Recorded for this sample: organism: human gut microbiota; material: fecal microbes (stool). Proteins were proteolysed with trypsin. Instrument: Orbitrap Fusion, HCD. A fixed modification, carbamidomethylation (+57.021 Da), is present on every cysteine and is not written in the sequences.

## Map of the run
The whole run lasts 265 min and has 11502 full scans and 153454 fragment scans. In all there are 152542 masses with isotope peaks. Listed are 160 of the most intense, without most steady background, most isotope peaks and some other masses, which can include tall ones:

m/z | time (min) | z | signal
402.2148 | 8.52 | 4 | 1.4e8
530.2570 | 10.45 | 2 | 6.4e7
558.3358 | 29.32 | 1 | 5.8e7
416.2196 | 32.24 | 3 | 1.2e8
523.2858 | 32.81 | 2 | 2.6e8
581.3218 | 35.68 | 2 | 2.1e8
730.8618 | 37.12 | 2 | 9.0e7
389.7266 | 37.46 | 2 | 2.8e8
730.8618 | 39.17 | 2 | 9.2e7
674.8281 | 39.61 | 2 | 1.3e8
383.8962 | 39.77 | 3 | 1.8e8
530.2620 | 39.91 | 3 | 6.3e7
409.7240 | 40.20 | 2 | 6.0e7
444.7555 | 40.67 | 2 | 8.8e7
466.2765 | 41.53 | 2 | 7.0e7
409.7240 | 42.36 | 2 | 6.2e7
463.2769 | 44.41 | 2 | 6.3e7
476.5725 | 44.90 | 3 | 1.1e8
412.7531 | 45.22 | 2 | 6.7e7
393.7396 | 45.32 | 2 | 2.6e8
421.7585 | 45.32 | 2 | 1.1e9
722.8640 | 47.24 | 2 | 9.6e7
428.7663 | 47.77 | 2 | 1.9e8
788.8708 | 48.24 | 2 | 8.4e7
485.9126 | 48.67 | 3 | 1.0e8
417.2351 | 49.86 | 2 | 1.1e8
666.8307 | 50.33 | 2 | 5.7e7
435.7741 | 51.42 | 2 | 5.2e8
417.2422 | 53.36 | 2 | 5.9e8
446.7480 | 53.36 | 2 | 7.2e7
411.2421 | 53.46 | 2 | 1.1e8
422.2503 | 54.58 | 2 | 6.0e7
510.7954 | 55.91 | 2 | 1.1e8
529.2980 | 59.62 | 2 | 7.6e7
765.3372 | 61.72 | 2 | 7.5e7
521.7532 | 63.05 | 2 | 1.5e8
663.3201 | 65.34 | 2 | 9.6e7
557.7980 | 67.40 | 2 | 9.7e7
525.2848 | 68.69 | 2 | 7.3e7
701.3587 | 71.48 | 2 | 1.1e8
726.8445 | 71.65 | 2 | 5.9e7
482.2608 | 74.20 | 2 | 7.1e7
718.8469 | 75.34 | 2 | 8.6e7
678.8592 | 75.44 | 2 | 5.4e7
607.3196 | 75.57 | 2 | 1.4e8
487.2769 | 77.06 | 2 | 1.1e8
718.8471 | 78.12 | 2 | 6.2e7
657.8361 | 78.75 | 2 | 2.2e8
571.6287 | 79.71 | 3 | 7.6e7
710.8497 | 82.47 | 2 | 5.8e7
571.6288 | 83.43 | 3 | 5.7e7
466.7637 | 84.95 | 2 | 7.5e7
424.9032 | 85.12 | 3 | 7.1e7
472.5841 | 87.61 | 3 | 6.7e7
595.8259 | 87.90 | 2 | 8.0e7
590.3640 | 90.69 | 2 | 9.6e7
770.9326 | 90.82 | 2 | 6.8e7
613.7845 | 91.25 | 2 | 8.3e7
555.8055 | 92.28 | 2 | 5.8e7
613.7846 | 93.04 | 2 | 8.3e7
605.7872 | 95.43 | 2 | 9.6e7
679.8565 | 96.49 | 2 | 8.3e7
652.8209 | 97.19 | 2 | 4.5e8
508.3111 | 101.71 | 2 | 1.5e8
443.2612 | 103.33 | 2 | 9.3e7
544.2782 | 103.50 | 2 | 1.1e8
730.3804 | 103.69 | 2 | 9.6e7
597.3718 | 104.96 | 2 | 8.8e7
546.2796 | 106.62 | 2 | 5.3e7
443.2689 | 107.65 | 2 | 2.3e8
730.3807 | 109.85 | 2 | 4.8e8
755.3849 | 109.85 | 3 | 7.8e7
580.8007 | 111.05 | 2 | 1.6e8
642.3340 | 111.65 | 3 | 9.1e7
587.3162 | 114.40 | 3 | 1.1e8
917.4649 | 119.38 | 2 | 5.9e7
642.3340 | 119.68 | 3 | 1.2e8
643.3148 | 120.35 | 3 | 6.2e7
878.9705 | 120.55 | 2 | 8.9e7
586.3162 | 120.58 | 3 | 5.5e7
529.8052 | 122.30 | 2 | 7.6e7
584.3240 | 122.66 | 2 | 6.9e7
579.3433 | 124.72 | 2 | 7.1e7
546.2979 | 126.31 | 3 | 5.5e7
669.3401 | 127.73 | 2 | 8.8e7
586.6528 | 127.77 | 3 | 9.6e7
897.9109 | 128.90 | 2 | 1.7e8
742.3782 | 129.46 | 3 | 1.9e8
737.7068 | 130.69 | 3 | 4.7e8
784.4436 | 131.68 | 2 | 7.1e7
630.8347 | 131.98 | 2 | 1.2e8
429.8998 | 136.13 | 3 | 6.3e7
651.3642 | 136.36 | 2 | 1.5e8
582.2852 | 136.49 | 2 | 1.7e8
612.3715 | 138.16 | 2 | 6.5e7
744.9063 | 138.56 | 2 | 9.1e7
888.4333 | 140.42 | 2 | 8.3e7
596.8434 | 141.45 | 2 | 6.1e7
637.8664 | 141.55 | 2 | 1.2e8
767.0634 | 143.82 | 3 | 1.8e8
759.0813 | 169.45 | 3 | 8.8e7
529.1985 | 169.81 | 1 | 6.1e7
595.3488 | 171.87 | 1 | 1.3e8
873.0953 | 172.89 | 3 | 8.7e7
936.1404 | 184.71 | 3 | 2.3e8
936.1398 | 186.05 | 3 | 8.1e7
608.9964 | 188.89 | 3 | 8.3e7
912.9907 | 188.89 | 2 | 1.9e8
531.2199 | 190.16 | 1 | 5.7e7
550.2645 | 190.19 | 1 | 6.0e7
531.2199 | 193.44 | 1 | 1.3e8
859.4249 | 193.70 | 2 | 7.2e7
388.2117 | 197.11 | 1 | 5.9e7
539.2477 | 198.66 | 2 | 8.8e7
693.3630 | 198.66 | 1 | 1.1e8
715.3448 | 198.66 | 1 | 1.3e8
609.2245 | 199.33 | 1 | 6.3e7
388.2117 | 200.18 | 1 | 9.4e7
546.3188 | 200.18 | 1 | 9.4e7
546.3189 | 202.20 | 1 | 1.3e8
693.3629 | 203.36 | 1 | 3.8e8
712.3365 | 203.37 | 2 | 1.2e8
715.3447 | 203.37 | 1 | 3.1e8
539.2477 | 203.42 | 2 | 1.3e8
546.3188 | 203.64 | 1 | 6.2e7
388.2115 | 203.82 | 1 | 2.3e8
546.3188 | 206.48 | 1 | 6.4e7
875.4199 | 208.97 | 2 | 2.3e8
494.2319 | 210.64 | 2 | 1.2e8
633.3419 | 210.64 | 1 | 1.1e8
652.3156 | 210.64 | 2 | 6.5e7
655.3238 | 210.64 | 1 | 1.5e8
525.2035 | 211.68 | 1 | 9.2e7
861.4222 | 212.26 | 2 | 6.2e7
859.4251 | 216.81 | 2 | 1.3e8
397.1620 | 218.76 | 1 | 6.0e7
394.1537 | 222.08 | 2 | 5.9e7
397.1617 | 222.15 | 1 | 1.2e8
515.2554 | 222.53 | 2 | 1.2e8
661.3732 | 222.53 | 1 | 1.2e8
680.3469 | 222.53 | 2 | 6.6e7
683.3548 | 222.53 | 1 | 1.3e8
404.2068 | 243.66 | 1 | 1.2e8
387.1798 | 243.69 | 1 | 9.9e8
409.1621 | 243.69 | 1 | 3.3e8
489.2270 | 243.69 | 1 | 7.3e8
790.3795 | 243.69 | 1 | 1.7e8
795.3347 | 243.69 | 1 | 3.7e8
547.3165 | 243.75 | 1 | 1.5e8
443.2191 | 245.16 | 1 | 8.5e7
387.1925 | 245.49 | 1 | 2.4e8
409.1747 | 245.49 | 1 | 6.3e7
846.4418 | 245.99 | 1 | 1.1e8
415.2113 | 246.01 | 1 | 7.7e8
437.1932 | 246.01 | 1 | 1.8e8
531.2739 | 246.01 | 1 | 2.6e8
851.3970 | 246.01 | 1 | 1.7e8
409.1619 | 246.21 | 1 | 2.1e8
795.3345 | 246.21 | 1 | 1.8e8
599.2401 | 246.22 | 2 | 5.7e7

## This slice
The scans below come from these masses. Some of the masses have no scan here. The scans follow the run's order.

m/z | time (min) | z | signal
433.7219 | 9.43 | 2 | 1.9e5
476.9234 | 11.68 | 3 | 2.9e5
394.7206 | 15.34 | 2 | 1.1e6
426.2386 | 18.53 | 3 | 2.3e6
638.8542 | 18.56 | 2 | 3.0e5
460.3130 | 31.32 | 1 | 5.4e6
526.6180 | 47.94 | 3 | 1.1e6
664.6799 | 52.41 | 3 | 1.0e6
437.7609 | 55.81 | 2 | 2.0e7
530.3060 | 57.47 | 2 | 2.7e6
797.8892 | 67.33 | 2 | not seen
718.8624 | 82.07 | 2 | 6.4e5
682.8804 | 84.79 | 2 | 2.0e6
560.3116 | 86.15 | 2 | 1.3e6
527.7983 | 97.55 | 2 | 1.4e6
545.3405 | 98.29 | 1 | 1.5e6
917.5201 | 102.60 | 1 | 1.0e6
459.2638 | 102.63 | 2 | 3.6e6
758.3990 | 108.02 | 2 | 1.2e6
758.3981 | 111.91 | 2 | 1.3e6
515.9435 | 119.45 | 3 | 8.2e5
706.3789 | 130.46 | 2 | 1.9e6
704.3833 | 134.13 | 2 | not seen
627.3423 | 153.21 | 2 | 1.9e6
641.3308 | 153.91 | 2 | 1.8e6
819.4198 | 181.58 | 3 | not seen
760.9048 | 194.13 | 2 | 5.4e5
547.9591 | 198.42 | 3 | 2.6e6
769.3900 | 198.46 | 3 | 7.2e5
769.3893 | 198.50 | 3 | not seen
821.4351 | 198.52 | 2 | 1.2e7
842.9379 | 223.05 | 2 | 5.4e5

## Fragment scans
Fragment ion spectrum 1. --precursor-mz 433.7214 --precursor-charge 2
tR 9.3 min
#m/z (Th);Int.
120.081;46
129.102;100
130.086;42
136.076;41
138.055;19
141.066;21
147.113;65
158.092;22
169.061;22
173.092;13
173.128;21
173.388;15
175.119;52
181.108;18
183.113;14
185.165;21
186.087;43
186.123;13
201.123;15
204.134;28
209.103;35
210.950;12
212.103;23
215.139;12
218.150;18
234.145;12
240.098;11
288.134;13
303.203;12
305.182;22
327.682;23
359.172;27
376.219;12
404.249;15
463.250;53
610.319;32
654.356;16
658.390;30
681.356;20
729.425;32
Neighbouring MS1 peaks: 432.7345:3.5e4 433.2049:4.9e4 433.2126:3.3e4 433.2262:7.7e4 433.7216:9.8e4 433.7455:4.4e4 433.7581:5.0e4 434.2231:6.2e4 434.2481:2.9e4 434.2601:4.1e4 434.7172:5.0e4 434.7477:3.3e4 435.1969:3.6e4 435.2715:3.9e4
ID: ANAFSASAK
Estimated probability: 0.99
Annotated peaks: {"y1": 147.113, "y2": 218.150, "y3": 305.182, "y4": 376.219, "y5": 463.250, "y6": 610.319, "y7": 681.356, "b2": 186.087, "y1-18": 129.102, "y1-17": 130.086, "y2-17": 201.123, "b2-17": 169.061, "b3-17": 240.098, "a2": 158.092, "imm(F)": 120.081}

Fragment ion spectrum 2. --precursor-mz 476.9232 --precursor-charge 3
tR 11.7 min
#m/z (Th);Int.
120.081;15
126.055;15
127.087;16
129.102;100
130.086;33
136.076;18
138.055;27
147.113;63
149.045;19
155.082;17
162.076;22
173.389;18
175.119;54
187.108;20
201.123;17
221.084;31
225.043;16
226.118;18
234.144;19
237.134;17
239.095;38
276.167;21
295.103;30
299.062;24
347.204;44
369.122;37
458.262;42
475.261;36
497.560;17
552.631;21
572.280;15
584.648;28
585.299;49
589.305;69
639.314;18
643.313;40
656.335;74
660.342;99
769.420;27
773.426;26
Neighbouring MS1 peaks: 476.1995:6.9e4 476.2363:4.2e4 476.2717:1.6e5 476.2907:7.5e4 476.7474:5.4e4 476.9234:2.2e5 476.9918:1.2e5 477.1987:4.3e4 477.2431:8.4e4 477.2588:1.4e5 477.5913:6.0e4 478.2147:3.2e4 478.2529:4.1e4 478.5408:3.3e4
ID: KQAQEAIANQATR
Estimated probability: 0.99
Annotated peaks: {"y1": 175.119, "y2": 276.167, "y3": 347.204, "y4": 475.261, "y5": 589.305, "y6": 660.342, "y7": 773.426, "b5": 585.299, "b6": 656.335, "b7": 769.420, "y5-17": 572.280, "y6-17": 643.313, "b2-18(2+)": 120.081, "b6-17": 639.314}

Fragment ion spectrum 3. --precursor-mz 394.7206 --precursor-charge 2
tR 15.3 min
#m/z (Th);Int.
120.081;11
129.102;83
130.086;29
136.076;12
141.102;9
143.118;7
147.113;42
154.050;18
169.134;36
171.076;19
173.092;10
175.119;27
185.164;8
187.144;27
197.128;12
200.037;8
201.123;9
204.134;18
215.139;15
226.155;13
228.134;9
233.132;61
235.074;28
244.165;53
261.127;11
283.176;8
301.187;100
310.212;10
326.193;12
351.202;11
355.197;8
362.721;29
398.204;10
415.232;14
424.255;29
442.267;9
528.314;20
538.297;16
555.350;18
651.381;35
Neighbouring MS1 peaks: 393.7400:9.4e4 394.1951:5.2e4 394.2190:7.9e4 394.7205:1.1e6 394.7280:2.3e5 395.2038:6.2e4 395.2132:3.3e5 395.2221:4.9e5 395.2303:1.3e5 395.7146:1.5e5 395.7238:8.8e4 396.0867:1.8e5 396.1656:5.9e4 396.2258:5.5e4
ID: M(+15.99)ILNPGK
Estimated probability: 0.99
Annotated peaks: {"y1": 147.113, "y2": 204.134, "y3": 301.187, "y4": 415.232, "y5": 528.314, "b2": 261.127, "y1-18": 129.102, "y1-17": 130.086, "y3-18": 283.176, "y4-17": 398.204, "b2-64": 197.128, "b3-64": 310.212, "b4-64": 424.255, "a2": 233.132, "precursor-64(2+)": 362.721}

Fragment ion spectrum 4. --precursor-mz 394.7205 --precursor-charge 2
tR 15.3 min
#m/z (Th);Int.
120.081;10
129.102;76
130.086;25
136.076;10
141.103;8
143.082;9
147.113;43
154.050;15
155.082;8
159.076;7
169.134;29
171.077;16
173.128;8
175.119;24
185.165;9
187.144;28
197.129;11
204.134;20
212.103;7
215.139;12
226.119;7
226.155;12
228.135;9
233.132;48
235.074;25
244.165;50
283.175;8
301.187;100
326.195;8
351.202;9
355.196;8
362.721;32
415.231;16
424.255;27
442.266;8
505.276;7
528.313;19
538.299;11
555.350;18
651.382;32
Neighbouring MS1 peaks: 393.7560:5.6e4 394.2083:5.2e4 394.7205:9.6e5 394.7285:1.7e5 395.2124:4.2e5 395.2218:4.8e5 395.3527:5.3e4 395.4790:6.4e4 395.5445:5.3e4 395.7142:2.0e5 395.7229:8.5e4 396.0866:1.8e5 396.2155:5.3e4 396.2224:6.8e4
Same precursor as scan 3 and at about the same time. The peaks in common include scan 3's y1, y2, y3, y4 and y5.
ID: M(+15.99)ILNPGK
Estimated probability: 0.99
Annotated peaks: {"y1": 147.113, "y2": 204.134, "y3": 301.187, "y4": 415.231, "y5": 528.313, "y1-18": 129.102, "y1-17": 130.086, "y3-18": 283.175, "b2-64": 197.129, "b4-64": 424.255, "a2": 233.132, "precursor-64(2+)": 362.721}

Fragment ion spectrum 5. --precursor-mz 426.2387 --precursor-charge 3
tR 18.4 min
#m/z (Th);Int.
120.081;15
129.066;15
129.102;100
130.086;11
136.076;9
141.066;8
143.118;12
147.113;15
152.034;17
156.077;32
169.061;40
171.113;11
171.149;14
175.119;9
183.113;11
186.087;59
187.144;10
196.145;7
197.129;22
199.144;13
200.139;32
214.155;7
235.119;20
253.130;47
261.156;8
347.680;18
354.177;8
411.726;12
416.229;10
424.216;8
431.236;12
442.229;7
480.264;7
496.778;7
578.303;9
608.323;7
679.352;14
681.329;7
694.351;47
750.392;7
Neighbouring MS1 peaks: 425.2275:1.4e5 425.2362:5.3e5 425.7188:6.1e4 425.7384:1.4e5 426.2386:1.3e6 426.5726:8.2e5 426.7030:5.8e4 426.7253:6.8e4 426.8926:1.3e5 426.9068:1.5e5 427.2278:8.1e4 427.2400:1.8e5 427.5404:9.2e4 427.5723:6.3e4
ID: GQVVAKPGSVTPH
Estimated probability: 0.99
Annotated peaks: {"y1": 156.077, "y2": 253.130, "y3": 354.177, "y7": 694.351, "y7(2+)": 347.680, "y8(2+)": 411.726, "y10(2+)": 496.778, "b2": 186.087, "y2-18": 235.119, "b2-17": 169.061, "int PGSVT": 442.229}

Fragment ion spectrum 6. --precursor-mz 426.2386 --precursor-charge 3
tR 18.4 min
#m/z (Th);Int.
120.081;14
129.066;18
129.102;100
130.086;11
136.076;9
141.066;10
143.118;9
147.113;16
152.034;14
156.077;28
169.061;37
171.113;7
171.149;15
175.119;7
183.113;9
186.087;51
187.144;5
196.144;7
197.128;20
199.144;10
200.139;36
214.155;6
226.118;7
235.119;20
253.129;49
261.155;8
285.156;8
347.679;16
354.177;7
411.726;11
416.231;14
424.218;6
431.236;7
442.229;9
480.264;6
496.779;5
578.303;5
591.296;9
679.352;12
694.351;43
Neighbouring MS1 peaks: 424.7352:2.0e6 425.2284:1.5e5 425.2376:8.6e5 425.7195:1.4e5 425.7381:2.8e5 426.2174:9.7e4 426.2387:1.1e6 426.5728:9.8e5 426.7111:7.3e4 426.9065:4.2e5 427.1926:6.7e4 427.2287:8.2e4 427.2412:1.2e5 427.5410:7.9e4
The same precursor as scan 5 and at about the same time. Shared peaks include scan 5's b2, y1, y2, y3, y7, y7(2+), y8(2+) and y10(2+).
ID: GQVVAKPGSVTPH
Estimated probability: 0.99
Annotated peaks: {"y1": 156.077, "y2": 253.129, "y3": 354.177, "y7": 694.351, "y7(2+)": 347.679, "y8(2+)": 411.726, "y10(2+)": 496.779, "b2": 186.087, "b3": 285.156, "y2-18": 235.119, "b2-17": 169.061, "int PGSVT": 442.229}

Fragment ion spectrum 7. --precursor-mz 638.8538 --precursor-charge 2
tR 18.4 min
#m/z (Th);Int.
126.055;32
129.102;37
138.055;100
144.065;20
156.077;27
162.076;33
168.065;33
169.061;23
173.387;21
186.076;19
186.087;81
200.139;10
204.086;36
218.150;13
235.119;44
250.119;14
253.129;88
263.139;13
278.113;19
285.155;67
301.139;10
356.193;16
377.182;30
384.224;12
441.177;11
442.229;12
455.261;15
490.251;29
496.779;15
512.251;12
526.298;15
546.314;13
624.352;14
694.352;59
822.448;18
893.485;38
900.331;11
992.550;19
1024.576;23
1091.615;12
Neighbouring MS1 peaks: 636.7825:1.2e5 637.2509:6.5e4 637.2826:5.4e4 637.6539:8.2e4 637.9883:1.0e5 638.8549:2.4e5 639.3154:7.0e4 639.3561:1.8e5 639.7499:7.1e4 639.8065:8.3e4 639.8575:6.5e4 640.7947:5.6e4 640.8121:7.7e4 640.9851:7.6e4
Same neutral mass as scan 6, at another charge and at about the same time. Shared peaks include that scan's b2, b3, y1, y2, y7 and y10(2+).
ID: GQVVAKPGSVTPH
Estimated probability: 0.99
Annotated peaks: {"y1": 156.077, "y2": 253.129, "y7": 694.352, "y8": 822.448, "y9": 893.485, "y10": 992.550, "y10(2+)": 496.779, "y11": 1091.615, "y11(2+)": 546.314, "b2": 186.087, "b3": 285.155, "b4": 384.224, "b5": 455.261, "b11": 1024.576, "y2-18": 235.119, "b2-17": 169.061, "int AK": 200.139, "int PGSVT": 442.229}

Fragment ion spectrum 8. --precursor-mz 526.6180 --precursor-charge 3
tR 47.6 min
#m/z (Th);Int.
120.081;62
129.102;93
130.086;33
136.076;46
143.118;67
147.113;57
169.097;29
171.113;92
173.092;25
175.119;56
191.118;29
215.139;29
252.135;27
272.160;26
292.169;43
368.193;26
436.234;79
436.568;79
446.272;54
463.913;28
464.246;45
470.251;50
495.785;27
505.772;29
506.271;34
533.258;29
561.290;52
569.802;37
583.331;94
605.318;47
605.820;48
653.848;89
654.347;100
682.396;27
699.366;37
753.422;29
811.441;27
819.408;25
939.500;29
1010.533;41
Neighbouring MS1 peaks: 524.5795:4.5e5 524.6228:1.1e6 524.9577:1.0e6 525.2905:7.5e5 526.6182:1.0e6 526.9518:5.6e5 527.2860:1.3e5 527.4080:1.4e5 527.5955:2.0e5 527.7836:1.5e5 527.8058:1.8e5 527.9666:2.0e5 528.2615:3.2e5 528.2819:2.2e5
ID: VATPAQAQEVHASLR
Estimated probability: 0.99
Annotated peaks: {"y1": 175.119, "y4": 446.272, "y5": 583.331, "y5(2+)": 292.169, "y6": 682.396, "y7": 811.441, "y8": 939.500, "y8(2+)": 470.251, "y9": 1010.533, "y9(2+)": 505.772, "y10(2+)": 569.802, "y11(2+)": 605.318, "y12(2+)": 653.848, "y12(3+)": 436.234, "b2": 171.113, "b3": 272.160, "y10-17(2+)": 561.290, "a2": 143.118, "int PA": 169.097, "int AT": 173.092, "int PAQA": 368.193, "y12(3+) 13C": 436.568, "y9(2+) 13C": 506.271, "y11(2+) 13C": 605.820, "y12(2+) 13C": 654.347}

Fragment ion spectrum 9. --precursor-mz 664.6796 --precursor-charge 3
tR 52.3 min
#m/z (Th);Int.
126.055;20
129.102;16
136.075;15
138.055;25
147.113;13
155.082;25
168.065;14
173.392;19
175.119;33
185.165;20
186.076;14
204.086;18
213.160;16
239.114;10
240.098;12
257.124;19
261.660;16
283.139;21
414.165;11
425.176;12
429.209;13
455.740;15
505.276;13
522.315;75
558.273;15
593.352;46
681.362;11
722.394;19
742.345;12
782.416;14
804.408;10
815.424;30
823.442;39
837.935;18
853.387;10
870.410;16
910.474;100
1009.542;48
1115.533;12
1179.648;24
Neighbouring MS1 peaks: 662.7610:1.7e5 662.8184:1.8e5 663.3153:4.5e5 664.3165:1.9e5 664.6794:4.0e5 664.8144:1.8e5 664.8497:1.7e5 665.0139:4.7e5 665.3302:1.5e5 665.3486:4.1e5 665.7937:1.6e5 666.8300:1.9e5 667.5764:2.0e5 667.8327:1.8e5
ID: ATQQGQQAGIVSTEAPIHR
Estimated probability: 0.99
Annotated peaks: {"y1": 175.119, "y4": 522.315, "y4(2+)": 261.660, "y5": 593.352, "y6": 722.394, "y7": 823.442, "y8": 910.474, "y8(2+)": 455.740, "y9": 1009.542, "y9(2+)": 505.276, "y11": 1179.648, "y15(2+)": 782.416, "b4": 429.209, "b7": 742.345, "b9": 870.410, "y13-17(2+)": 681.362, "y16-17(2+)": 837.935, "b2-18": 155.082, "b3-18": 283.139, "b9-17": 853.387, "int IV-28": 185.165, "int IV": 213.160, "int QQ": 257.124}

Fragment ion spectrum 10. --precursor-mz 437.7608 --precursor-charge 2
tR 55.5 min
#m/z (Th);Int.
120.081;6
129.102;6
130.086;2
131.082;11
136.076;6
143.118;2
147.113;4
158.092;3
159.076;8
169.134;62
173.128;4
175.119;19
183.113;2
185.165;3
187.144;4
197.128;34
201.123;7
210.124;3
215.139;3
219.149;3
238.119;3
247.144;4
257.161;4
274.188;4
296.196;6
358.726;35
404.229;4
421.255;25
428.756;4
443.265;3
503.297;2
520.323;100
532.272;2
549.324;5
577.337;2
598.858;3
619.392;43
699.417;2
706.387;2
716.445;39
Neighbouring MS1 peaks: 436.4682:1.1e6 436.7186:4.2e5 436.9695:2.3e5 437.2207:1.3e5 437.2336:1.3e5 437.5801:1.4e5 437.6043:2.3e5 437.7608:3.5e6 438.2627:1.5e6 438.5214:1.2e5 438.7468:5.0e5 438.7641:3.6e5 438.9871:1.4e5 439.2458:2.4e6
ID: GTPVVFVR
Estimated probability: 0.99
Annotated peaks: {"y1": 175.119, "y2": 274.188, "y3": 421.255, "y4": 520.323, "y5": 619.392, "y6": 716.445, "y6(2+)": 358.726, "b2": 159.076, "y1-17": 158.092, "y2-17": 257.161, "y3-17": 404.229, "y4-17": 503.297, "y6-17": 699.417, "b3-18": 238.119, "a2": 131.082, "precursor-18(2+)": 428.756, "int PV-28": 169.134, "int PV": 197.128, "int VF-28": 219.149, "int VF": 247.144, "int PVV": 296.196, "int PVVF": 443.265, "imm(F)": 120.081}

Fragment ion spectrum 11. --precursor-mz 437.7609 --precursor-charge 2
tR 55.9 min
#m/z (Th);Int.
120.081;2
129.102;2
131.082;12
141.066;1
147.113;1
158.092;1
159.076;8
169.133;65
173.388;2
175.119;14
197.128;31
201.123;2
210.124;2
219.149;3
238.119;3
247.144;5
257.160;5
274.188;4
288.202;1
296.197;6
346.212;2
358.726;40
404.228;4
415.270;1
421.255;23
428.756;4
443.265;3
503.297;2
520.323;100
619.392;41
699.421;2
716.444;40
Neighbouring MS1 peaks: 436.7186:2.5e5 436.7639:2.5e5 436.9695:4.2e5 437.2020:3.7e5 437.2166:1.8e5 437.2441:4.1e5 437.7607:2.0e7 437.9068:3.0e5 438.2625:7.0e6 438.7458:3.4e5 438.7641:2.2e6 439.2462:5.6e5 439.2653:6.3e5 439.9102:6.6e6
Same precursor as scan 10 and at about the same time. Shared peaks include scan 10's b2, y1, y2, y3, y4, y5, y6 and y6(2+).
ID: GTPVVFVR
Estimated probability: 0.99
Annotated peaks: {"y1": 175.119, "y2": 274.188, "y3": 421.255, "y4": 520.323, "y5": 619.392, "y6": 716.444, "y6(2+)": 358.726, "b2": 159.076, "y1-17": 158.092, "y2-17": 257.160, "y3-17": 404.228, "y4-17": 503.297, "y6-17": 699.421, "b2-18": 141.066, "b3-18": 238.119, "a2": 131.082, "precursor-18(2+)": 428.756, "int PV-28": 169.133, "int PV": 197.128, "int VF-28": 219.149, "int VF": 247.144, "int PVV": 296.197, "int VVF": 346.212, "int PVVF": 443.265, "imm(F)": 120.081}

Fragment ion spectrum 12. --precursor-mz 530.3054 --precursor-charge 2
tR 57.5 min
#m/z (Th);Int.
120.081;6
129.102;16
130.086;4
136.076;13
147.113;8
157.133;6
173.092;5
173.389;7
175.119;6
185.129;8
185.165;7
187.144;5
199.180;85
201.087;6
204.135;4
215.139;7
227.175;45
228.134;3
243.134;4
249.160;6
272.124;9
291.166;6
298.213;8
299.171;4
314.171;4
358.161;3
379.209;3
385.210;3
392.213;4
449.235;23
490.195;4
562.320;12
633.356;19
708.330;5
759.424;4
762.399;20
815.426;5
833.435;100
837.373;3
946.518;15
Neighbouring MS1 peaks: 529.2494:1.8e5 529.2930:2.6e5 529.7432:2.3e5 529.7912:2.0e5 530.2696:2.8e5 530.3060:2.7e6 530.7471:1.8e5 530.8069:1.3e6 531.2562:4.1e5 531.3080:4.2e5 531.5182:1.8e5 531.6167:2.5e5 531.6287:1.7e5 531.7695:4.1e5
ID: unassigned

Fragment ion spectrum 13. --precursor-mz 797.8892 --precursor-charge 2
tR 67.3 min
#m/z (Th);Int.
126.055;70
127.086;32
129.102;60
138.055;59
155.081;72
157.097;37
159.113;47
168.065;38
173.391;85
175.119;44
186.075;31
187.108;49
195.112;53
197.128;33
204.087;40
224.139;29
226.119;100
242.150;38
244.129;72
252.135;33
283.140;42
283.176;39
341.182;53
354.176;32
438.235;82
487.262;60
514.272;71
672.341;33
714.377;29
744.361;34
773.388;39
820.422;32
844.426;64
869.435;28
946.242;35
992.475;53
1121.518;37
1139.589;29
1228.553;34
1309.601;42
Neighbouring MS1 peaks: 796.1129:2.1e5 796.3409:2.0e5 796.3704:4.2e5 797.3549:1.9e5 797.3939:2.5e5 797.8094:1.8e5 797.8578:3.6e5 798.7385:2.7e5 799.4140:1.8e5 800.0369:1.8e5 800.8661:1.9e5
ID: no reliable match

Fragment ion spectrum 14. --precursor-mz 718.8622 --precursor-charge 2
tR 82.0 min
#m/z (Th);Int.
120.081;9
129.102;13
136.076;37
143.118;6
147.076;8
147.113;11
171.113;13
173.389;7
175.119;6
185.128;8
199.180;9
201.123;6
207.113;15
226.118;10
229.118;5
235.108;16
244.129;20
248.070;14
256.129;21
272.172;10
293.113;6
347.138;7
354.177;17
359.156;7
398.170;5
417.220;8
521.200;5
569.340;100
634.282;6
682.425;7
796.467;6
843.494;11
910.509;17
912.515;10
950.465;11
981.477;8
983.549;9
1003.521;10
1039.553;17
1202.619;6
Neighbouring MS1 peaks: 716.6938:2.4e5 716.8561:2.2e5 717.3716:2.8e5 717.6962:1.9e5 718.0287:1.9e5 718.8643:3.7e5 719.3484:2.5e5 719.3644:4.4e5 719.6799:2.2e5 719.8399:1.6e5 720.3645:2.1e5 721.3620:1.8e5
ID: YAYENNIPVTPR
Estimated probability: 0.99
Annotated peaks: {"y1": 175.119, "y2": 272.172, "y5": 569.340, "y6": 682.425, "y7": 796.467, "y8": 910.509, "y9": 1039.553, "y10": 1202.619, "b2": 235.108, "b3": 398.170, "a2": 207.113, "int VT": 201.123, "int YE": 293.113, "int YENN": 521.200, "imm(Y)": 136.076}

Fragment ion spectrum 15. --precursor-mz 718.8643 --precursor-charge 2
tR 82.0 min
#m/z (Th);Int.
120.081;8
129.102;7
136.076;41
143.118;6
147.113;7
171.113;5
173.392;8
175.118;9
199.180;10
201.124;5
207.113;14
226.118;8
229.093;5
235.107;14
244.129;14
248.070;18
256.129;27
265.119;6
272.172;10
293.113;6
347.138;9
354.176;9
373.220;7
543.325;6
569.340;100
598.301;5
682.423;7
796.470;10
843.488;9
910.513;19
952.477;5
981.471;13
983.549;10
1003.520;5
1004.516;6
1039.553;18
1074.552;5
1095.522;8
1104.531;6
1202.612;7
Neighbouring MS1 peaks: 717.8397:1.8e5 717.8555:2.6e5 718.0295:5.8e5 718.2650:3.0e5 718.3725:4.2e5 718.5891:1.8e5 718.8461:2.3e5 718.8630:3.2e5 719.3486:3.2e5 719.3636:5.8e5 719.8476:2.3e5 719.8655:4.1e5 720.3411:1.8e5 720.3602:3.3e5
The same precursor as scan 14 and at about the same time. The peaks in common include scan 14's y1, y2, y5, y6, y7, y8, y9 and y10.
ID: YAYENNIPVTPR
Estimated probability: 0.99
Annotated peaks: {"y1": 175.118, "y2": 272.172, "y3": 373.220, "y5": 569.340, "y6": 682.423, "y7": 796.470, "y8": 910.513, "y9": 1039.553, "y10": 1202.612, "b2": 235.107, "a2": 207.113, "int VT": 201.124, "int NN": 229.093, "int YE-28": 265.119, "int YE": 293.113, "imm(Y)": 136.076}

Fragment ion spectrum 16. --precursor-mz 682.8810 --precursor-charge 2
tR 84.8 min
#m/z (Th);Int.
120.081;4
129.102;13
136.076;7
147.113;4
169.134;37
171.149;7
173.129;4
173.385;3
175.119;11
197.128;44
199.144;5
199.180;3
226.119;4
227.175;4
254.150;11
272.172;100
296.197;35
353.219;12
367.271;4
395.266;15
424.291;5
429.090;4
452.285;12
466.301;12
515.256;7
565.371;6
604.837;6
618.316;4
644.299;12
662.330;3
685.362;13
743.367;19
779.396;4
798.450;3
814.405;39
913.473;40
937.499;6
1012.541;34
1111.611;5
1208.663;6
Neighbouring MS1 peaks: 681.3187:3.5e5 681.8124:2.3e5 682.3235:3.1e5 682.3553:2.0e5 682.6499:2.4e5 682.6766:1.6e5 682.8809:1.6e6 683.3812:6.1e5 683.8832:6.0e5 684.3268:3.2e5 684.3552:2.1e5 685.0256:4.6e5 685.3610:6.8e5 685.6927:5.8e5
ID: GVPVVVAVEQDPR
Estimated probability: 0.99
Annotated peaks: {"y1": 175.119, "y2": 272.172, "y4": 515.256, "y5": 644.299, "y6": 743.367, "y7": 814.405, "y8": 913.473, "y9": 1012.541, "y10": 1111.611, "y11": 1208.663, "y11(2+)": 604.837, "b3": 254.150, "b4": 353.219, "b5": 452.285, "a2": 129.102, "a5": 424.291, "int VP-28": 169.134, "int VV-28": 171.149, "int VP": 197.128, "int VV": 199.144, "int VPV": 296.197, "int VPVV": 395.266, "int PVVVA": 466.301, "int PVVVAV": 565.371}

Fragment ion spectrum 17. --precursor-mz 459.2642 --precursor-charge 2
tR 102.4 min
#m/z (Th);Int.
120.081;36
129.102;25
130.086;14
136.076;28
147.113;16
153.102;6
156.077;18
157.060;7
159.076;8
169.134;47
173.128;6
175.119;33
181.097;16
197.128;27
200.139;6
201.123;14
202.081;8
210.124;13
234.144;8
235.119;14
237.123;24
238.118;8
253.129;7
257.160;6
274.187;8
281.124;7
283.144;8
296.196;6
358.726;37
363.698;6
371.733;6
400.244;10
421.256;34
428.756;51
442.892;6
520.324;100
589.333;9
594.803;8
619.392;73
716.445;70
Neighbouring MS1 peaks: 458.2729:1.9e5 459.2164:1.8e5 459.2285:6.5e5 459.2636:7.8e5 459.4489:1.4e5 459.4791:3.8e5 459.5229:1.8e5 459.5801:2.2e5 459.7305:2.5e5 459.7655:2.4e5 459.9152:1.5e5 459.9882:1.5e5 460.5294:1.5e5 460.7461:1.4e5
Against scan 11, this peptide measures about 43.01 Da heavier. Recurring here: that scan's y1, y2, y3, y4, y5, y6 and y6(2+). Moved by the same mass: that scan's b2 to 202.081.
ID: (+43.01)-GTPVVFVR
Estimated probability: 0.85
Annotated peaks: {"y1": 175.119, "y2": 274.187, "y3": 421.256, "y4": 520.324, "y5": 619.392, "y6": 716.445, "y6(2+)": 358.726, "b2": 202.081, "y2-17": 257.160, "y7-18(2+)": 400.244, "b3-18": 281.124, "int PV-28": 169.134, "int PV": 197.128, "int PVV": 296.196, "imm(F)": 120.081}

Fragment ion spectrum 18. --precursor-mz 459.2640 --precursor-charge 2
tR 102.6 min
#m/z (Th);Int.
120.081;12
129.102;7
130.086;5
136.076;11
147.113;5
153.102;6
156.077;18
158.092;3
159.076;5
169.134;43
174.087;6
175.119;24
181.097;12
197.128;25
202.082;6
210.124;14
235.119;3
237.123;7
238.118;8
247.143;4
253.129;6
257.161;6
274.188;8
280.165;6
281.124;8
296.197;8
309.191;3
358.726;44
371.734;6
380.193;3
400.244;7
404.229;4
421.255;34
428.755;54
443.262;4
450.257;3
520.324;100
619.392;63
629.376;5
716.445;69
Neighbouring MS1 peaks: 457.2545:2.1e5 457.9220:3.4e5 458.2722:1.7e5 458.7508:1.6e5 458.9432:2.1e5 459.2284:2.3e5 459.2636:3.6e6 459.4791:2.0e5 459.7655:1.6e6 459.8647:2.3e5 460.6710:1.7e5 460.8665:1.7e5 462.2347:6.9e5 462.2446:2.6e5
Same precursor as scan 17 and at about the same time. Shared peaks include that scan's b2, y1, y2, y3, y4, y5, y6 and y6(2+).
ID: (+43.01)-GTPVVFVR
Estimated probability: 0.85
Annotated peaks: {"y1": 175.119, "y2": 274.188, "y3": 421.255, "y4": 520.324, "y5": 619.392, "y6": 716.445, "y6(2+)": 358.726, "b2": 202.082, "y1-17": 158.092, "y2-17": 257.161, "y3-17": 404.229, "y7-18(2+)": 400.244, "b3-18": 281.124, "b4-18": 380.193, "a2": 174.087, "precursor-18(2+)": 450.257, "int PV-28": 169.134, "int PV": 197.128, "int VF": 247.143, "int PVV": 296.197, "int PVVF": 443.262, "imm(F)": 120.081}

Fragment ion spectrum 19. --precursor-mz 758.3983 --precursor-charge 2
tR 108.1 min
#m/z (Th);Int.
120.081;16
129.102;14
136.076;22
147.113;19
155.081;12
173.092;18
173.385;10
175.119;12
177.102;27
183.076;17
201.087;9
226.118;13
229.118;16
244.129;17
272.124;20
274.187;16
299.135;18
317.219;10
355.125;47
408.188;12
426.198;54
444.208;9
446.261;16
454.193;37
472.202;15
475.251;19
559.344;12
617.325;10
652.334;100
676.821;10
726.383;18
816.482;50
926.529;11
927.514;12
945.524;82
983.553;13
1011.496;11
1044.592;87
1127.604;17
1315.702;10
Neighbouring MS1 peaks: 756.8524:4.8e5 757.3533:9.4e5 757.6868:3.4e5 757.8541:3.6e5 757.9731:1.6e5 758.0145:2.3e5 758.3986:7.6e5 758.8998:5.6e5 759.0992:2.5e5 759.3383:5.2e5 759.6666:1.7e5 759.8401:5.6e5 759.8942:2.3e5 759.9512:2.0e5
ID: EADGVVEGTVIEAVK
Estimated probability: 0.99
Annotated peaks: {"y1": 147.113, "y3": 317.219, "y4": 446.261, "y5": 559.344, "y8": 816.482, "y9": 945.524, "y10": 1044.592, "y13": 1315.702, "b2": 201.087, "b5": 472.202, "y1-18": 129.102, "y9-18": 927.514, "b2-18": 183.076, "b4-18": 355.125, "b5-18": 454.193, "a2": 173.092, "a5": 444.208, "int VE": 229.118, "int DGV": 272.124}

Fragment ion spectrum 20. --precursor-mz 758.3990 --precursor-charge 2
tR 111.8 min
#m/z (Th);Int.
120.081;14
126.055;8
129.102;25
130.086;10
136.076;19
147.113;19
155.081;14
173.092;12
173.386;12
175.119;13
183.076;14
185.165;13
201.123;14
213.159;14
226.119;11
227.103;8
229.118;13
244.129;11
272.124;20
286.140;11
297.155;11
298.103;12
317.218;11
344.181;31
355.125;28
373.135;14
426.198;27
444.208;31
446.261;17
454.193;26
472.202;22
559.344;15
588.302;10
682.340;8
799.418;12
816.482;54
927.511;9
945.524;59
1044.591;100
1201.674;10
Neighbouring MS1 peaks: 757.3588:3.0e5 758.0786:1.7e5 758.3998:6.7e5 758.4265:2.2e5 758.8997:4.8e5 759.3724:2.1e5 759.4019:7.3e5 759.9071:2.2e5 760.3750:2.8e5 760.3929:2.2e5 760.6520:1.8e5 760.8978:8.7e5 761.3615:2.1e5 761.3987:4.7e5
The same precursor as scan 19, but 4 min later. The peaks in common include that scan's b5, y1, y3, y4, y5, y8, y9 and y10.
ID: EADGVVEGTVIEAVK
Estimated probability: 0.99
Annotated peaks: {"y1": 147.113, "y3": 317.218, "y4": 446.261, "y5": 559.344, "y8": 816.482, "y9": 945.524, "y10": 1044.591, "b4": 373.135, "b5": 472.202, "y1-18": 129.102, "y1-17": 130.086, "y9-18": 927.511, "b2-18": 183.076, "b3-18": 298.103, "b4-18": 355.125, "b5-18": 454.193, "a2": 173.092, "a5": 444.208, "int VI-28": 185.165, "int TV": 201.123, "int VI": 213.159, "int VE": 229.118, "int DGV": 272.124, "int VEG": 286.140}

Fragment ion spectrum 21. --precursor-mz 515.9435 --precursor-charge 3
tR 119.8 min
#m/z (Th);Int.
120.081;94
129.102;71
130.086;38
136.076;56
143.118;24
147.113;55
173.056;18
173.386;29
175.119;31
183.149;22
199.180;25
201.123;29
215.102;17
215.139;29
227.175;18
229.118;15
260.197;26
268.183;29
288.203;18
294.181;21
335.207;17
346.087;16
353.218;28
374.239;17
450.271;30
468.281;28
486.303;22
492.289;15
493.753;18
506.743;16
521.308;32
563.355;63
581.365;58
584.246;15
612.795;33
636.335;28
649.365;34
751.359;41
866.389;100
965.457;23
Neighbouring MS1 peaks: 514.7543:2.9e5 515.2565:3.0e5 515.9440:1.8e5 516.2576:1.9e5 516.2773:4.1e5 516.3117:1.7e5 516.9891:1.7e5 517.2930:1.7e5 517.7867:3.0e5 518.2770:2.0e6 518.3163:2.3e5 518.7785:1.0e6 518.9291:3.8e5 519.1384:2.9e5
ID: EKLPIVDDDFNLK
Estimated probability: 0.99
Annotated peaks: {"y1": 147.113, "y2": 260.197, "y3": 374.239, "y4": 521.308, "y5": 636.335, "y6": 751.359, "y7": 866.389, "y8": 965.457, "b4": 468.281, "b5": 581.365, "y1-18": 129.102, "y1-17": 130.086, "b3-18": 353.218, "b4-18": 450.271, "b5-18": 563.355, "int VD": 215.102, "int DDD": 346.087, "imm(F)": 120.081}

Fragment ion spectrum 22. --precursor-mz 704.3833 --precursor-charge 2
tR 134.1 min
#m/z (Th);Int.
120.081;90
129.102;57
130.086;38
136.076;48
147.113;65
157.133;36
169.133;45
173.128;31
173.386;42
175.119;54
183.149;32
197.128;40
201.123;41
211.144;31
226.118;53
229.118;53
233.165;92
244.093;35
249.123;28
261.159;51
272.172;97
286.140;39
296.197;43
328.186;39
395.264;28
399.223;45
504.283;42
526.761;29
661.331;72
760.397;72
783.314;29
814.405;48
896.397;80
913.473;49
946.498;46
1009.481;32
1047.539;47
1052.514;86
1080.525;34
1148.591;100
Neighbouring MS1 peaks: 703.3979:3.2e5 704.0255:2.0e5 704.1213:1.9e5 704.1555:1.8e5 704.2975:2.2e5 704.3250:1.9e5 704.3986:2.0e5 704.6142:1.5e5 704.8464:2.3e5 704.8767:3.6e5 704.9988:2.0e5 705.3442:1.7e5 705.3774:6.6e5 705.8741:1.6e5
ID: (+43.01)-GVPVVVAVEQDPR
Estimated probability: 0.30
Annotated peaks: {"y1": 175.119, "y2": 272.172, "y7": 814.405, "y8": 913.473}

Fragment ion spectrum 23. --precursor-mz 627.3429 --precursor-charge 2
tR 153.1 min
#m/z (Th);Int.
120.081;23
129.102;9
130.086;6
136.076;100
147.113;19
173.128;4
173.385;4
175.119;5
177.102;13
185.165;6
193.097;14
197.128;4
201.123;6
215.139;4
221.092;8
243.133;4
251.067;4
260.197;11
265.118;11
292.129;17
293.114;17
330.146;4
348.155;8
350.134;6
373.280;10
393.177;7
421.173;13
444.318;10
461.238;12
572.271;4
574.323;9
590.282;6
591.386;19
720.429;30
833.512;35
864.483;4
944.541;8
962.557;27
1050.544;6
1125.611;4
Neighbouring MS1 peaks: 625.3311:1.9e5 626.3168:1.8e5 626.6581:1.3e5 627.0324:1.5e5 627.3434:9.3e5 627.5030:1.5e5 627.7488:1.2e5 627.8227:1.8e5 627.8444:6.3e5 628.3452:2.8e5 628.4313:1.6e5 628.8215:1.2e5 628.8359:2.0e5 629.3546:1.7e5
ID: AGYEIEFALIK
Estimated probability: 0.99
Annotated peaks: {"y1": 147.113, "y2": 260.197, "y3": 373.280, "y4": 444.318, "y5": 591.386, "y6": 720.429, "y7": 833.512, "y8": 962.557, "y9": 1125.611, "b3": 292.129, "b4": 421.173, "y1-18": 129.102, "y1-17": 130.086, "y8-18": 944.541, "a4": 393.177, "int GY-28": 193.097, "int EI-28": 215.139, "int GY": 221.092, "int EI": 243.133, "int YE-28": 265.118, "int YE": 293.114, "int EFA-18": 330.146, "int EFA": 348.155, "int GYE": 350.134, "int IEFA": 461.238, "imm(F)": 120.081, "imm(Y)": 136.076}

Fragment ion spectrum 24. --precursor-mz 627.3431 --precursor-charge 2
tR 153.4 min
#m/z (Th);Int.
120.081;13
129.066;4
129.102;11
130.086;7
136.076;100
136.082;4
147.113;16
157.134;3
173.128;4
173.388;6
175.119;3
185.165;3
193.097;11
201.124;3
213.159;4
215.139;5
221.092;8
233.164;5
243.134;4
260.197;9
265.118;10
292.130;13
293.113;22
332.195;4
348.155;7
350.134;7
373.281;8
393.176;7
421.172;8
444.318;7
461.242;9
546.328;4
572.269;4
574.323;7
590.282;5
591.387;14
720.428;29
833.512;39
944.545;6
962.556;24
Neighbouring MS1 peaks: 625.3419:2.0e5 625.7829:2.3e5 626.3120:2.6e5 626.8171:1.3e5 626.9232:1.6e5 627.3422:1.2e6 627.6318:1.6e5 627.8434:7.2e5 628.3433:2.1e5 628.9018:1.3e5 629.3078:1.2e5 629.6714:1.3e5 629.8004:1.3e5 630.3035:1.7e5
The same precursor as scan 23 and at about the same time. The peaks in common include scan 23's y1, y2, y3, y4, y5, y6, y7 and y8.
ID: AGYEIEFALIK
Estimated probability: 0.99
Annotated peaks: {"y1": 147.113, "y2": 260.197, "y3": 373.281, "y4": 444.318, "y5": 591.387, "y6": 720.428, "y7": 833.512, "y8": 962.556, "b2": 129.066, "b3": 292.130, "b4": 421.172, "y1-18": 129.102, "y1-17": 130.086, "y8-18": 944.545, "a4": 393.176, "int GY-28": 193.097, "int EI-28": 215.139, "int GY": 221.092, "int EI": 243.134, "int YE-28": 265.118, "int YE": 293.113, "int FAL": 332.195, "int EFA": 348.155, "int GYE": 350.134, "int IEFA": 461.242, "imm(F)": 120.081, "imm(Y)": 136.076}

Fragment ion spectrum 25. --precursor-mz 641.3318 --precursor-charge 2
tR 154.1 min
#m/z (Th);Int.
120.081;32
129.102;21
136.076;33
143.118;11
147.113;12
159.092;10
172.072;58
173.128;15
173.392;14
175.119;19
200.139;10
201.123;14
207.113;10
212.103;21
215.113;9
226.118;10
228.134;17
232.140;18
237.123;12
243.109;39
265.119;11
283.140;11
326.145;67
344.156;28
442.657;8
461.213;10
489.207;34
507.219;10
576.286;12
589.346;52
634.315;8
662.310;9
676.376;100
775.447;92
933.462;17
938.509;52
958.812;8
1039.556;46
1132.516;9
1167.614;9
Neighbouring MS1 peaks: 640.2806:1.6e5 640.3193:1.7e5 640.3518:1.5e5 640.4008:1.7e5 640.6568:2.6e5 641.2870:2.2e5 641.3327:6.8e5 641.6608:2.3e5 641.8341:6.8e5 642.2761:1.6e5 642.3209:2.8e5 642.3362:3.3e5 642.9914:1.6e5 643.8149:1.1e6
ID: (+43.01)-AGATYVSPFLGR
Estimated probability: 0.90
Annotated peaks: {"y1": 175.119, "y2": 232.140, "y5": 589.346, "y6": 676.376, "y7": 775.447, "y8": 938.509, "y9": 1039.556, "y11": 1167.614, "b2": 172.072, "b3": 243.109, "b4": 344.156, "b5": 507.219, "b4-18": 326.145, "b5-18": 489.207, "a3": 215.113, "int TY-28": 237.123, "int TY": 265.119, "imm(F)": 120.081, "imm(Y)": 136.076}

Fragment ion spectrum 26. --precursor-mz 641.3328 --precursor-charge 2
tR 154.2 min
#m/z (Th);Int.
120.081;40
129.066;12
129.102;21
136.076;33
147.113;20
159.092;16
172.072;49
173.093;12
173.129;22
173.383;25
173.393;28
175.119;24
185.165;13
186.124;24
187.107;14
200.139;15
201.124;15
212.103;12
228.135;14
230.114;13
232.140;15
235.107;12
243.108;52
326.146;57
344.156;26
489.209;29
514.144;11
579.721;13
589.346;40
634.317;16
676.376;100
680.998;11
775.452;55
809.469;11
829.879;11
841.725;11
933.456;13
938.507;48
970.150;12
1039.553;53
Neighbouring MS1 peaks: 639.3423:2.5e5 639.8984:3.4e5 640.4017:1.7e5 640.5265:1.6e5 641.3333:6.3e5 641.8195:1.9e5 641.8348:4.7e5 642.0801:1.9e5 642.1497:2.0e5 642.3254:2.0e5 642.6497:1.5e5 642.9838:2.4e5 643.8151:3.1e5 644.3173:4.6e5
The same precursor as scan 25 and at about the same time. Recurring here: scan 25's b4, y1, y2, y5, y6, y7, y8 and y9.
ID: (+43.01)-AGATYVSPFLGR
Estimated probability: 0.90
Annotated peaks: {"y1": 175.119, "y2": 232.140, "y5": 589.346, "y6": 676.376, "y7": 775.452, "y8": 938.507, "y9": 1039.553, "b2": 172.072, "b3": 243.108, "b4": 344.156, "b4-18": 326.146, "b5-18": 489.209, "int GA": 129.066, "int AT": 173.093, "int VS": 187.107, "int GAT-18": 212.103, "int GAT": 230.114, "imm(F)": 120.081, "imm(Y)": 136.076}

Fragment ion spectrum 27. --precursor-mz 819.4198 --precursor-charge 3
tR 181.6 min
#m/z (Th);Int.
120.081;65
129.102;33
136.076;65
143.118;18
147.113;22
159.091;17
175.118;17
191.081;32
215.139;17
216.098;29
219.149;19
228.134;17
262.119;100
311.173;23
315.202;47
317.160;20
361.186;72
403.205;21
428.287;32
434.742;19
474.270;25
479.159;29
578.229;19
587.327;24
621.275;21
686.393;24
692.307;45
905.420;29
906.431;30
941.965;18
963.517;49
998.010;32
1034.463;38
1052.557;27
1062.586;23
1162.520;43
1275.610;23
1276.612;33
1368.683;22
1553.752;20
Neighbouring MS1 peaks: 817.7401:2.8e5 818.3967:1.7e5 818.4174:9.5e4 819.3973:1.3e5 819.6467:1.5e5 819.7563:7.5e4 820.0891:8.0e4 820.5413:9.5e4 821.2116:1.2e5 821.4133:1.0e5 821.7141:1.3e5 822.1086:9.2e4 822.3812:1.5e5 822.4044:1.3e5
ID: GVQPM(+15.99)LDGVVDYLPSPEDVPAIK isolated at M+1
Estimated probability: 0.55
Annotated peaks: {"y1": 147.113, "y4": 428.287, "y8(2+)": 434.742, "y10": 1052.557, "a2": 129.102, "imm(Y)": 136.076}

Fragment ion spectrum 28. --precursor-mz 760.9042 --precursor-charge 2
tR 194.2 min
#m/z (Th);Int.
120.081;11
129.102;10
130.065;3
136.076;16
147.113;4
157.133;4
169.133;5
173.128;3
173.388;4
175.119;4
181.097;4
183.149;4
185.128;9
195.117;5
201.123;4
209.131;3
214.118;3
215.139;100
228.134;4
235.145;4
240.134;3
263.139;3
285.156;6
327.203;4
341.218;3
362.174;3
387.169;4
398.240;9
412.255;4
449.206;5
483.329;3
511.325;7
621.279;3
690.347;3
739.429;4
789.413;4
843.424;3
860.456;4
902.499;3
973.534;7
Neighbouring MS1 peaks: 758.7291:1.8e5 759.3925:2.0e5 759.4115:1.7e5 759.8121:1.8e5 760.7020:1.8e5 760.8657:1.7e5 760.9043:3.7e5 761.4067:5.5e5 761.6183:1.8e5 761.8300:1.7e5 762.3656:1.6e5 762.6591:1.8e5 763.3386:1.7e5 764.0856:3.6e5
ID: IAVNILDYAVSM(+15.99)PV
Estimated probability: 0.99
Annotated peaks: {"y2": 215.139, "y3": 362.174, "y4": 449.206, "b2": 185.128, "b4": 398.240, "b5": 511.325, "b7": 739.429, "b8": 902.499, "b9": 973.534, "a2": 157.133, "a5": 483.329, "int VN": 214.118, "int NI": 228.134, "int AVN": 285.156, "int VNI": 327.203, "int NIL": 341.218, "imm(Y)": 136.076}

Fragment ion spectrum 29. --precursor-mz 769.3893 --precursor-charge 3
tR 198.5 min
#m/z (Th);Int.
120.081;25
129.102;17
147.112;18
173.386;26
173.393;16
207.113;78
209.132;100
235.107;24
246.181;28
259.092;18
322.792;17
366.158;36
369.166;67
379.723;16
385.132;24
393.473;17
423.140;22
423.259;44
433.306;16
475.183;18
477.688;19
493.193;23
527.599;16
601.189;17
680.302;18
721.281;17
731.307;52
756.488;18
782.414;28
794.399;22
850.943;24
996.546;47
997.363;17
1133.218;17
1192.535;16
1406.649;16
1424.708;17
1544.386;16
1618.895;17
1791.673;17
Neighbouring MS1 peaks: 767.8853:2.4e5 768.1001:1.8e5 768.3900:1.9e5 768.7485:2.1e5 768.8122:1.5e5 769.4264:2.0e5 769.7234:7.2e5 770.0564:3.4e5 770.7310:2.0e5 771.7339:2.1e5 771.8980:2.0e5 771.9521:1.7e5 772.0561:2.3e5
ID: SFEELLEESFVTIHNGEVVK
Estimated probability: 0.90
Annotated peaks: {"y1": 147.112, "y2": 246.181, "y7": 782.414, "y9": 996.546, "y14(2+)": 794.399, "y15(2+)": 850.943, "b2": 235.107, "b4": 493.193, "y1-18": 129.102, "b4-18": 475.183, "a2": 207.113, "imm(F)": 120.081}

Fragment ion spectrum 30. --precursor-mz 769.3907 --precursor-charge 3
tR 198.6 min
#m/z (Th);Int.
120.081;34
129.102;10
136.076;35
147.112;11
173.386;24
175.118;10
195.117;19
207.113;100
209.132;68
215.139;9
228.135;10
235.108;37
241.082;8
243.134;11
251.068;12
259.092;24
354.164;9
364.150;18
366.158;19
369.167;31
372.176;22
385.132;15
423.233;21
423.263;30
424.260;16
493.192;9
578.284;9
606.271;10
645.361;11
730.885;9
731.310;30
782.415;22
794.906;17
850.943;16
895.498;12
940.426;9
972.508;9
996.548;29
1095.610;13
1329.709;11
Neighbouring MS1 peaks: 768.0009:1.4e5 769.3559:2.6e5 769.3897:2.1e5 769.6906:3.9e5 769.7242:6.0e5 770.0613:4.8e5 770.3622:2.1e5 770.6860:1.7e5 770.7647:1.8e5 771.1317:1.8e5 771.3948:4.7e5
Same precursor as scan 29 and at about the same time. Shared peaks include that scan's b2, b4, y1, y7, y9 and y15(2+).
ID: SFEELLEESFVTIHNGEVVK
Estimated probability: 0.99
Annotated peaks: {"y1": 147.112, "y6": 645.361, "y7": 782.415, "y8": 895.498, "y9": 996.548, "y10": 1095.610, "y12": 1329.709, "y15(2+)": 850.943, "b2": 235.108, "b3": 364.150, "b4": 493.192, "b5": 606.271, "y1-18": 129.102, "a2": 207.113, "a5": 578.284, "int TI": 215.139, "int EE-18": 241.082, "int EL": 243.134, "int EE": 259.092, "int EEL-18": 354.164, "int EEL": 372.176, "imm(F)": 120.081}

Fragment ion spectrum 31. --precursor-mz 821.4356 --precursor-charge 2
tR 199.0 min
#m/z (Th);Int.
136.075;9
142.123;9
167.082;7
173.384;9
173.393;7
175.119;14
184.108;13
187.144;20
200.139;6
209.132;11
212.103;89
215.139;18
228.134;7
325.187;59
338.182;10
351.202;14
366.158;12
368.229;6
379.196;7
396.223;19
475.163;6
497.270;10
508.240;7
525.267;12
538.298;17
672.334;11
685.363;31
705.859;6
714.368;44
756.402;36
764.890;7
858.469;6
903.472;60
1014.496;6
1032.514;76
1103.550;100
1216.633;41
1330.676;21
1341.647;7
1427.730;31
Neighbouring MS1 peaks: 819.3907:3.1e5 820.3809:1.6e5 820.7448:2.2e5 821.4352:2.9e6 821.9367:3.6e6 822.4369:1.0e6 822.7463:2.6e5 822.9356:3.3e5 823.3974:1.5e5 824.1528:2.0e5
ID: ITPNLAEFAFSLYR
Estimated probability: 0.99
Annotated peaks: {"y1": 175.119, "y2": 338.182, "y4": 538.298, "y5": 685.363, "y6": 756.402, "y7": 903.472, "y8": 1032.514, "y9": 1103.550, "y10": 1216.633, "y11": 1330.676, "y12": 1427.730, "y12(2+)": 714.368, "y13(2+)": 764.890, "b2": 215.139, "y8-18": 1014.496, "y12-17(2+)": 705.859, "a2": 187.144, "int PN-28": 184.108, "int NL-28": 200.139, "int PN": 212.103, "int NL": 228.134, "int PNL": 325.187, "int PNLA": 396.223, "int PNLAE": 525.267, "int PNLAEF": 672.334, "imm(Y)": 136.075}

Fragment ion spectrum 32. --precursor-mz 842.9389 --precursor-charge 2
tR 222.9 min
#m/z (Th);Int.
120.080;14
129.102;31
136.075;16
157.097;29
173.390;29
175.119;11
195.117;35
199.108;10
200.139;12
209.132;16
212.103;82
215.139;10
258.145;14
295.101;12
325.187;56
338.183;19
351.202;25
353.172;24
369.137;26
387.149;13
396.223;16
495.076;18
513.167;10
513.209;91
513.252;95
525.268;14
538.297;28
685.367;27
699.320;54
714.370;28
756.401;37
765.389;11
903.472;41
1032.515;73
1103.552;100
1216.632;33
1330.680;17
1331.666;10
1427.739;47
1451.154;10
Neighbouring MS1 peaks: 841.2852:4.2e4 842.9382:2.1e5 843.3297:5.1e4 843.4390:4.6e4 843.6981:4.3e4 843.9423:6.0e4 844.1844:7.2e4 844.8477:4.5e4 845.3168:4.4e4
Compared with scan 31, the neutral mass is about 43.01 Da heavier. Recurring here: scan 31's y6, y7, y8, y9, y10, y11, y12 and y12(2+). Shifted by that mass: scan 31's b2 to 258.145.
ID: (+43.01)-ITPNLAEFAFSLYR
Estimated probability: 0.85
Annotated peaks: {"y1": 175.119, "y2": 338.183, "y4": 538.297, "y5": 685.367, "y6": 756.401, "y7": 903.472, "y8": 1032.515, "y9": 1103.552, "y10": 1216.632, "y11": 1330.680, "y12": 1427.739, "y12(2+)": 714.370, "b1": 157.097, "b2": 258.145, "a1": 129.102, "int TP": 199.108, "int PN": 212.103, "int PNL": 325.187, "int PNLA": 396.223, "int PNLAE": 525.268, "imm(F)": 120.080, "imm(Y)": 136.075}

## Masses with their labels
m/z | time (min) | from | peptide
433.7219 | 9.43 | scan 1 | ANAFSASAK
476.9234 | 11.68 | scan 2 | KQAQEAIANQATR
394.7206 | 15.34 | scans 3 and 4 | M(+15.99)ILNPGK
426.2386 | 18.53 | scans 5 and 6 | GQVVAKPGSVTPH
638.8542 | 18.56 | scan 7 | GQVVAKPGSVTPH
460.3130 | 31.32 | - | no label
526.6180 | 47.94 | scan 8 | VATPAQAQEVHASLR
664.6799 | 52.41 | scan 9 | ATQQGQQAGIVSTEAPIHR
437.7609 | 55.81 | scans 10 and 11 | GTPVVFVR
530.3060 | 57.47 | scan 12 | no label
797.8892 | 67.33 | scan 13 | no label
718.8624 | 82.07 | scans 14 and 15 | YAYENNIPVTPR
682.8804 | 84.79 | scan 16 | GVPVVVAVEQDPR
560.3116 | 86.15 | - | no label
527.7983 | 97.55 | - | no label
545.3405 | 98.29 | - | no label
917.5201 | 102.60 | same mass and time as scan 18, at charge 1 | (+43.01)-GTPVVFVR
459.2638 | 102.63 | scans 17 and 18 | (+43.01)-GTPVVFVR
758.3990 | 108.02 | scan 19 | EADGVVEGTVIEAVK
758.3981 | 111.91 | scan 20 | EADGVVEGTVIEAVK
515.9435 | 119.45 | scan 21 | EKLPIVDDDFNLK
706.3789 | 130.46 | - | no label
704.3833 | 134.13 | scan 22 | (+43.01)-GVPVVVAVEQDPR (only a guess)
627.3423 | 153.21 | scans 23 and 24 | AGYEIEFALIK
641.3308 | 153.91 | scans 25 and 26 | (+43.01)-AGATYVSPFLGR
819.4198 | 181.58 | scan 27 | GVQPM(+15.99)LDGVVDYLPSPEDVPAIK isolated at M+1 (uncertain)
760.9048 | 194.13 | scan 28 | IAVNILDYAVSM(+15.99)PV
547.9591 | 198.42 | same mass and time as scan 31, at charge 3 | ITPNLAEFAFSLYR
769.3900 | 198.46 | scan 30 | SFEELLEESFVTIHNGEVVK
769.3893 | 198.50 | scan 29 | SFEELLEESFVTIHNGEVVK
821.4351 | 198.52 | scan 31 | ITPNLAEFAFSLYR
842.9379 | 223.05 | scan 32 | (+43.01)-ITPNLAEFAFSLYR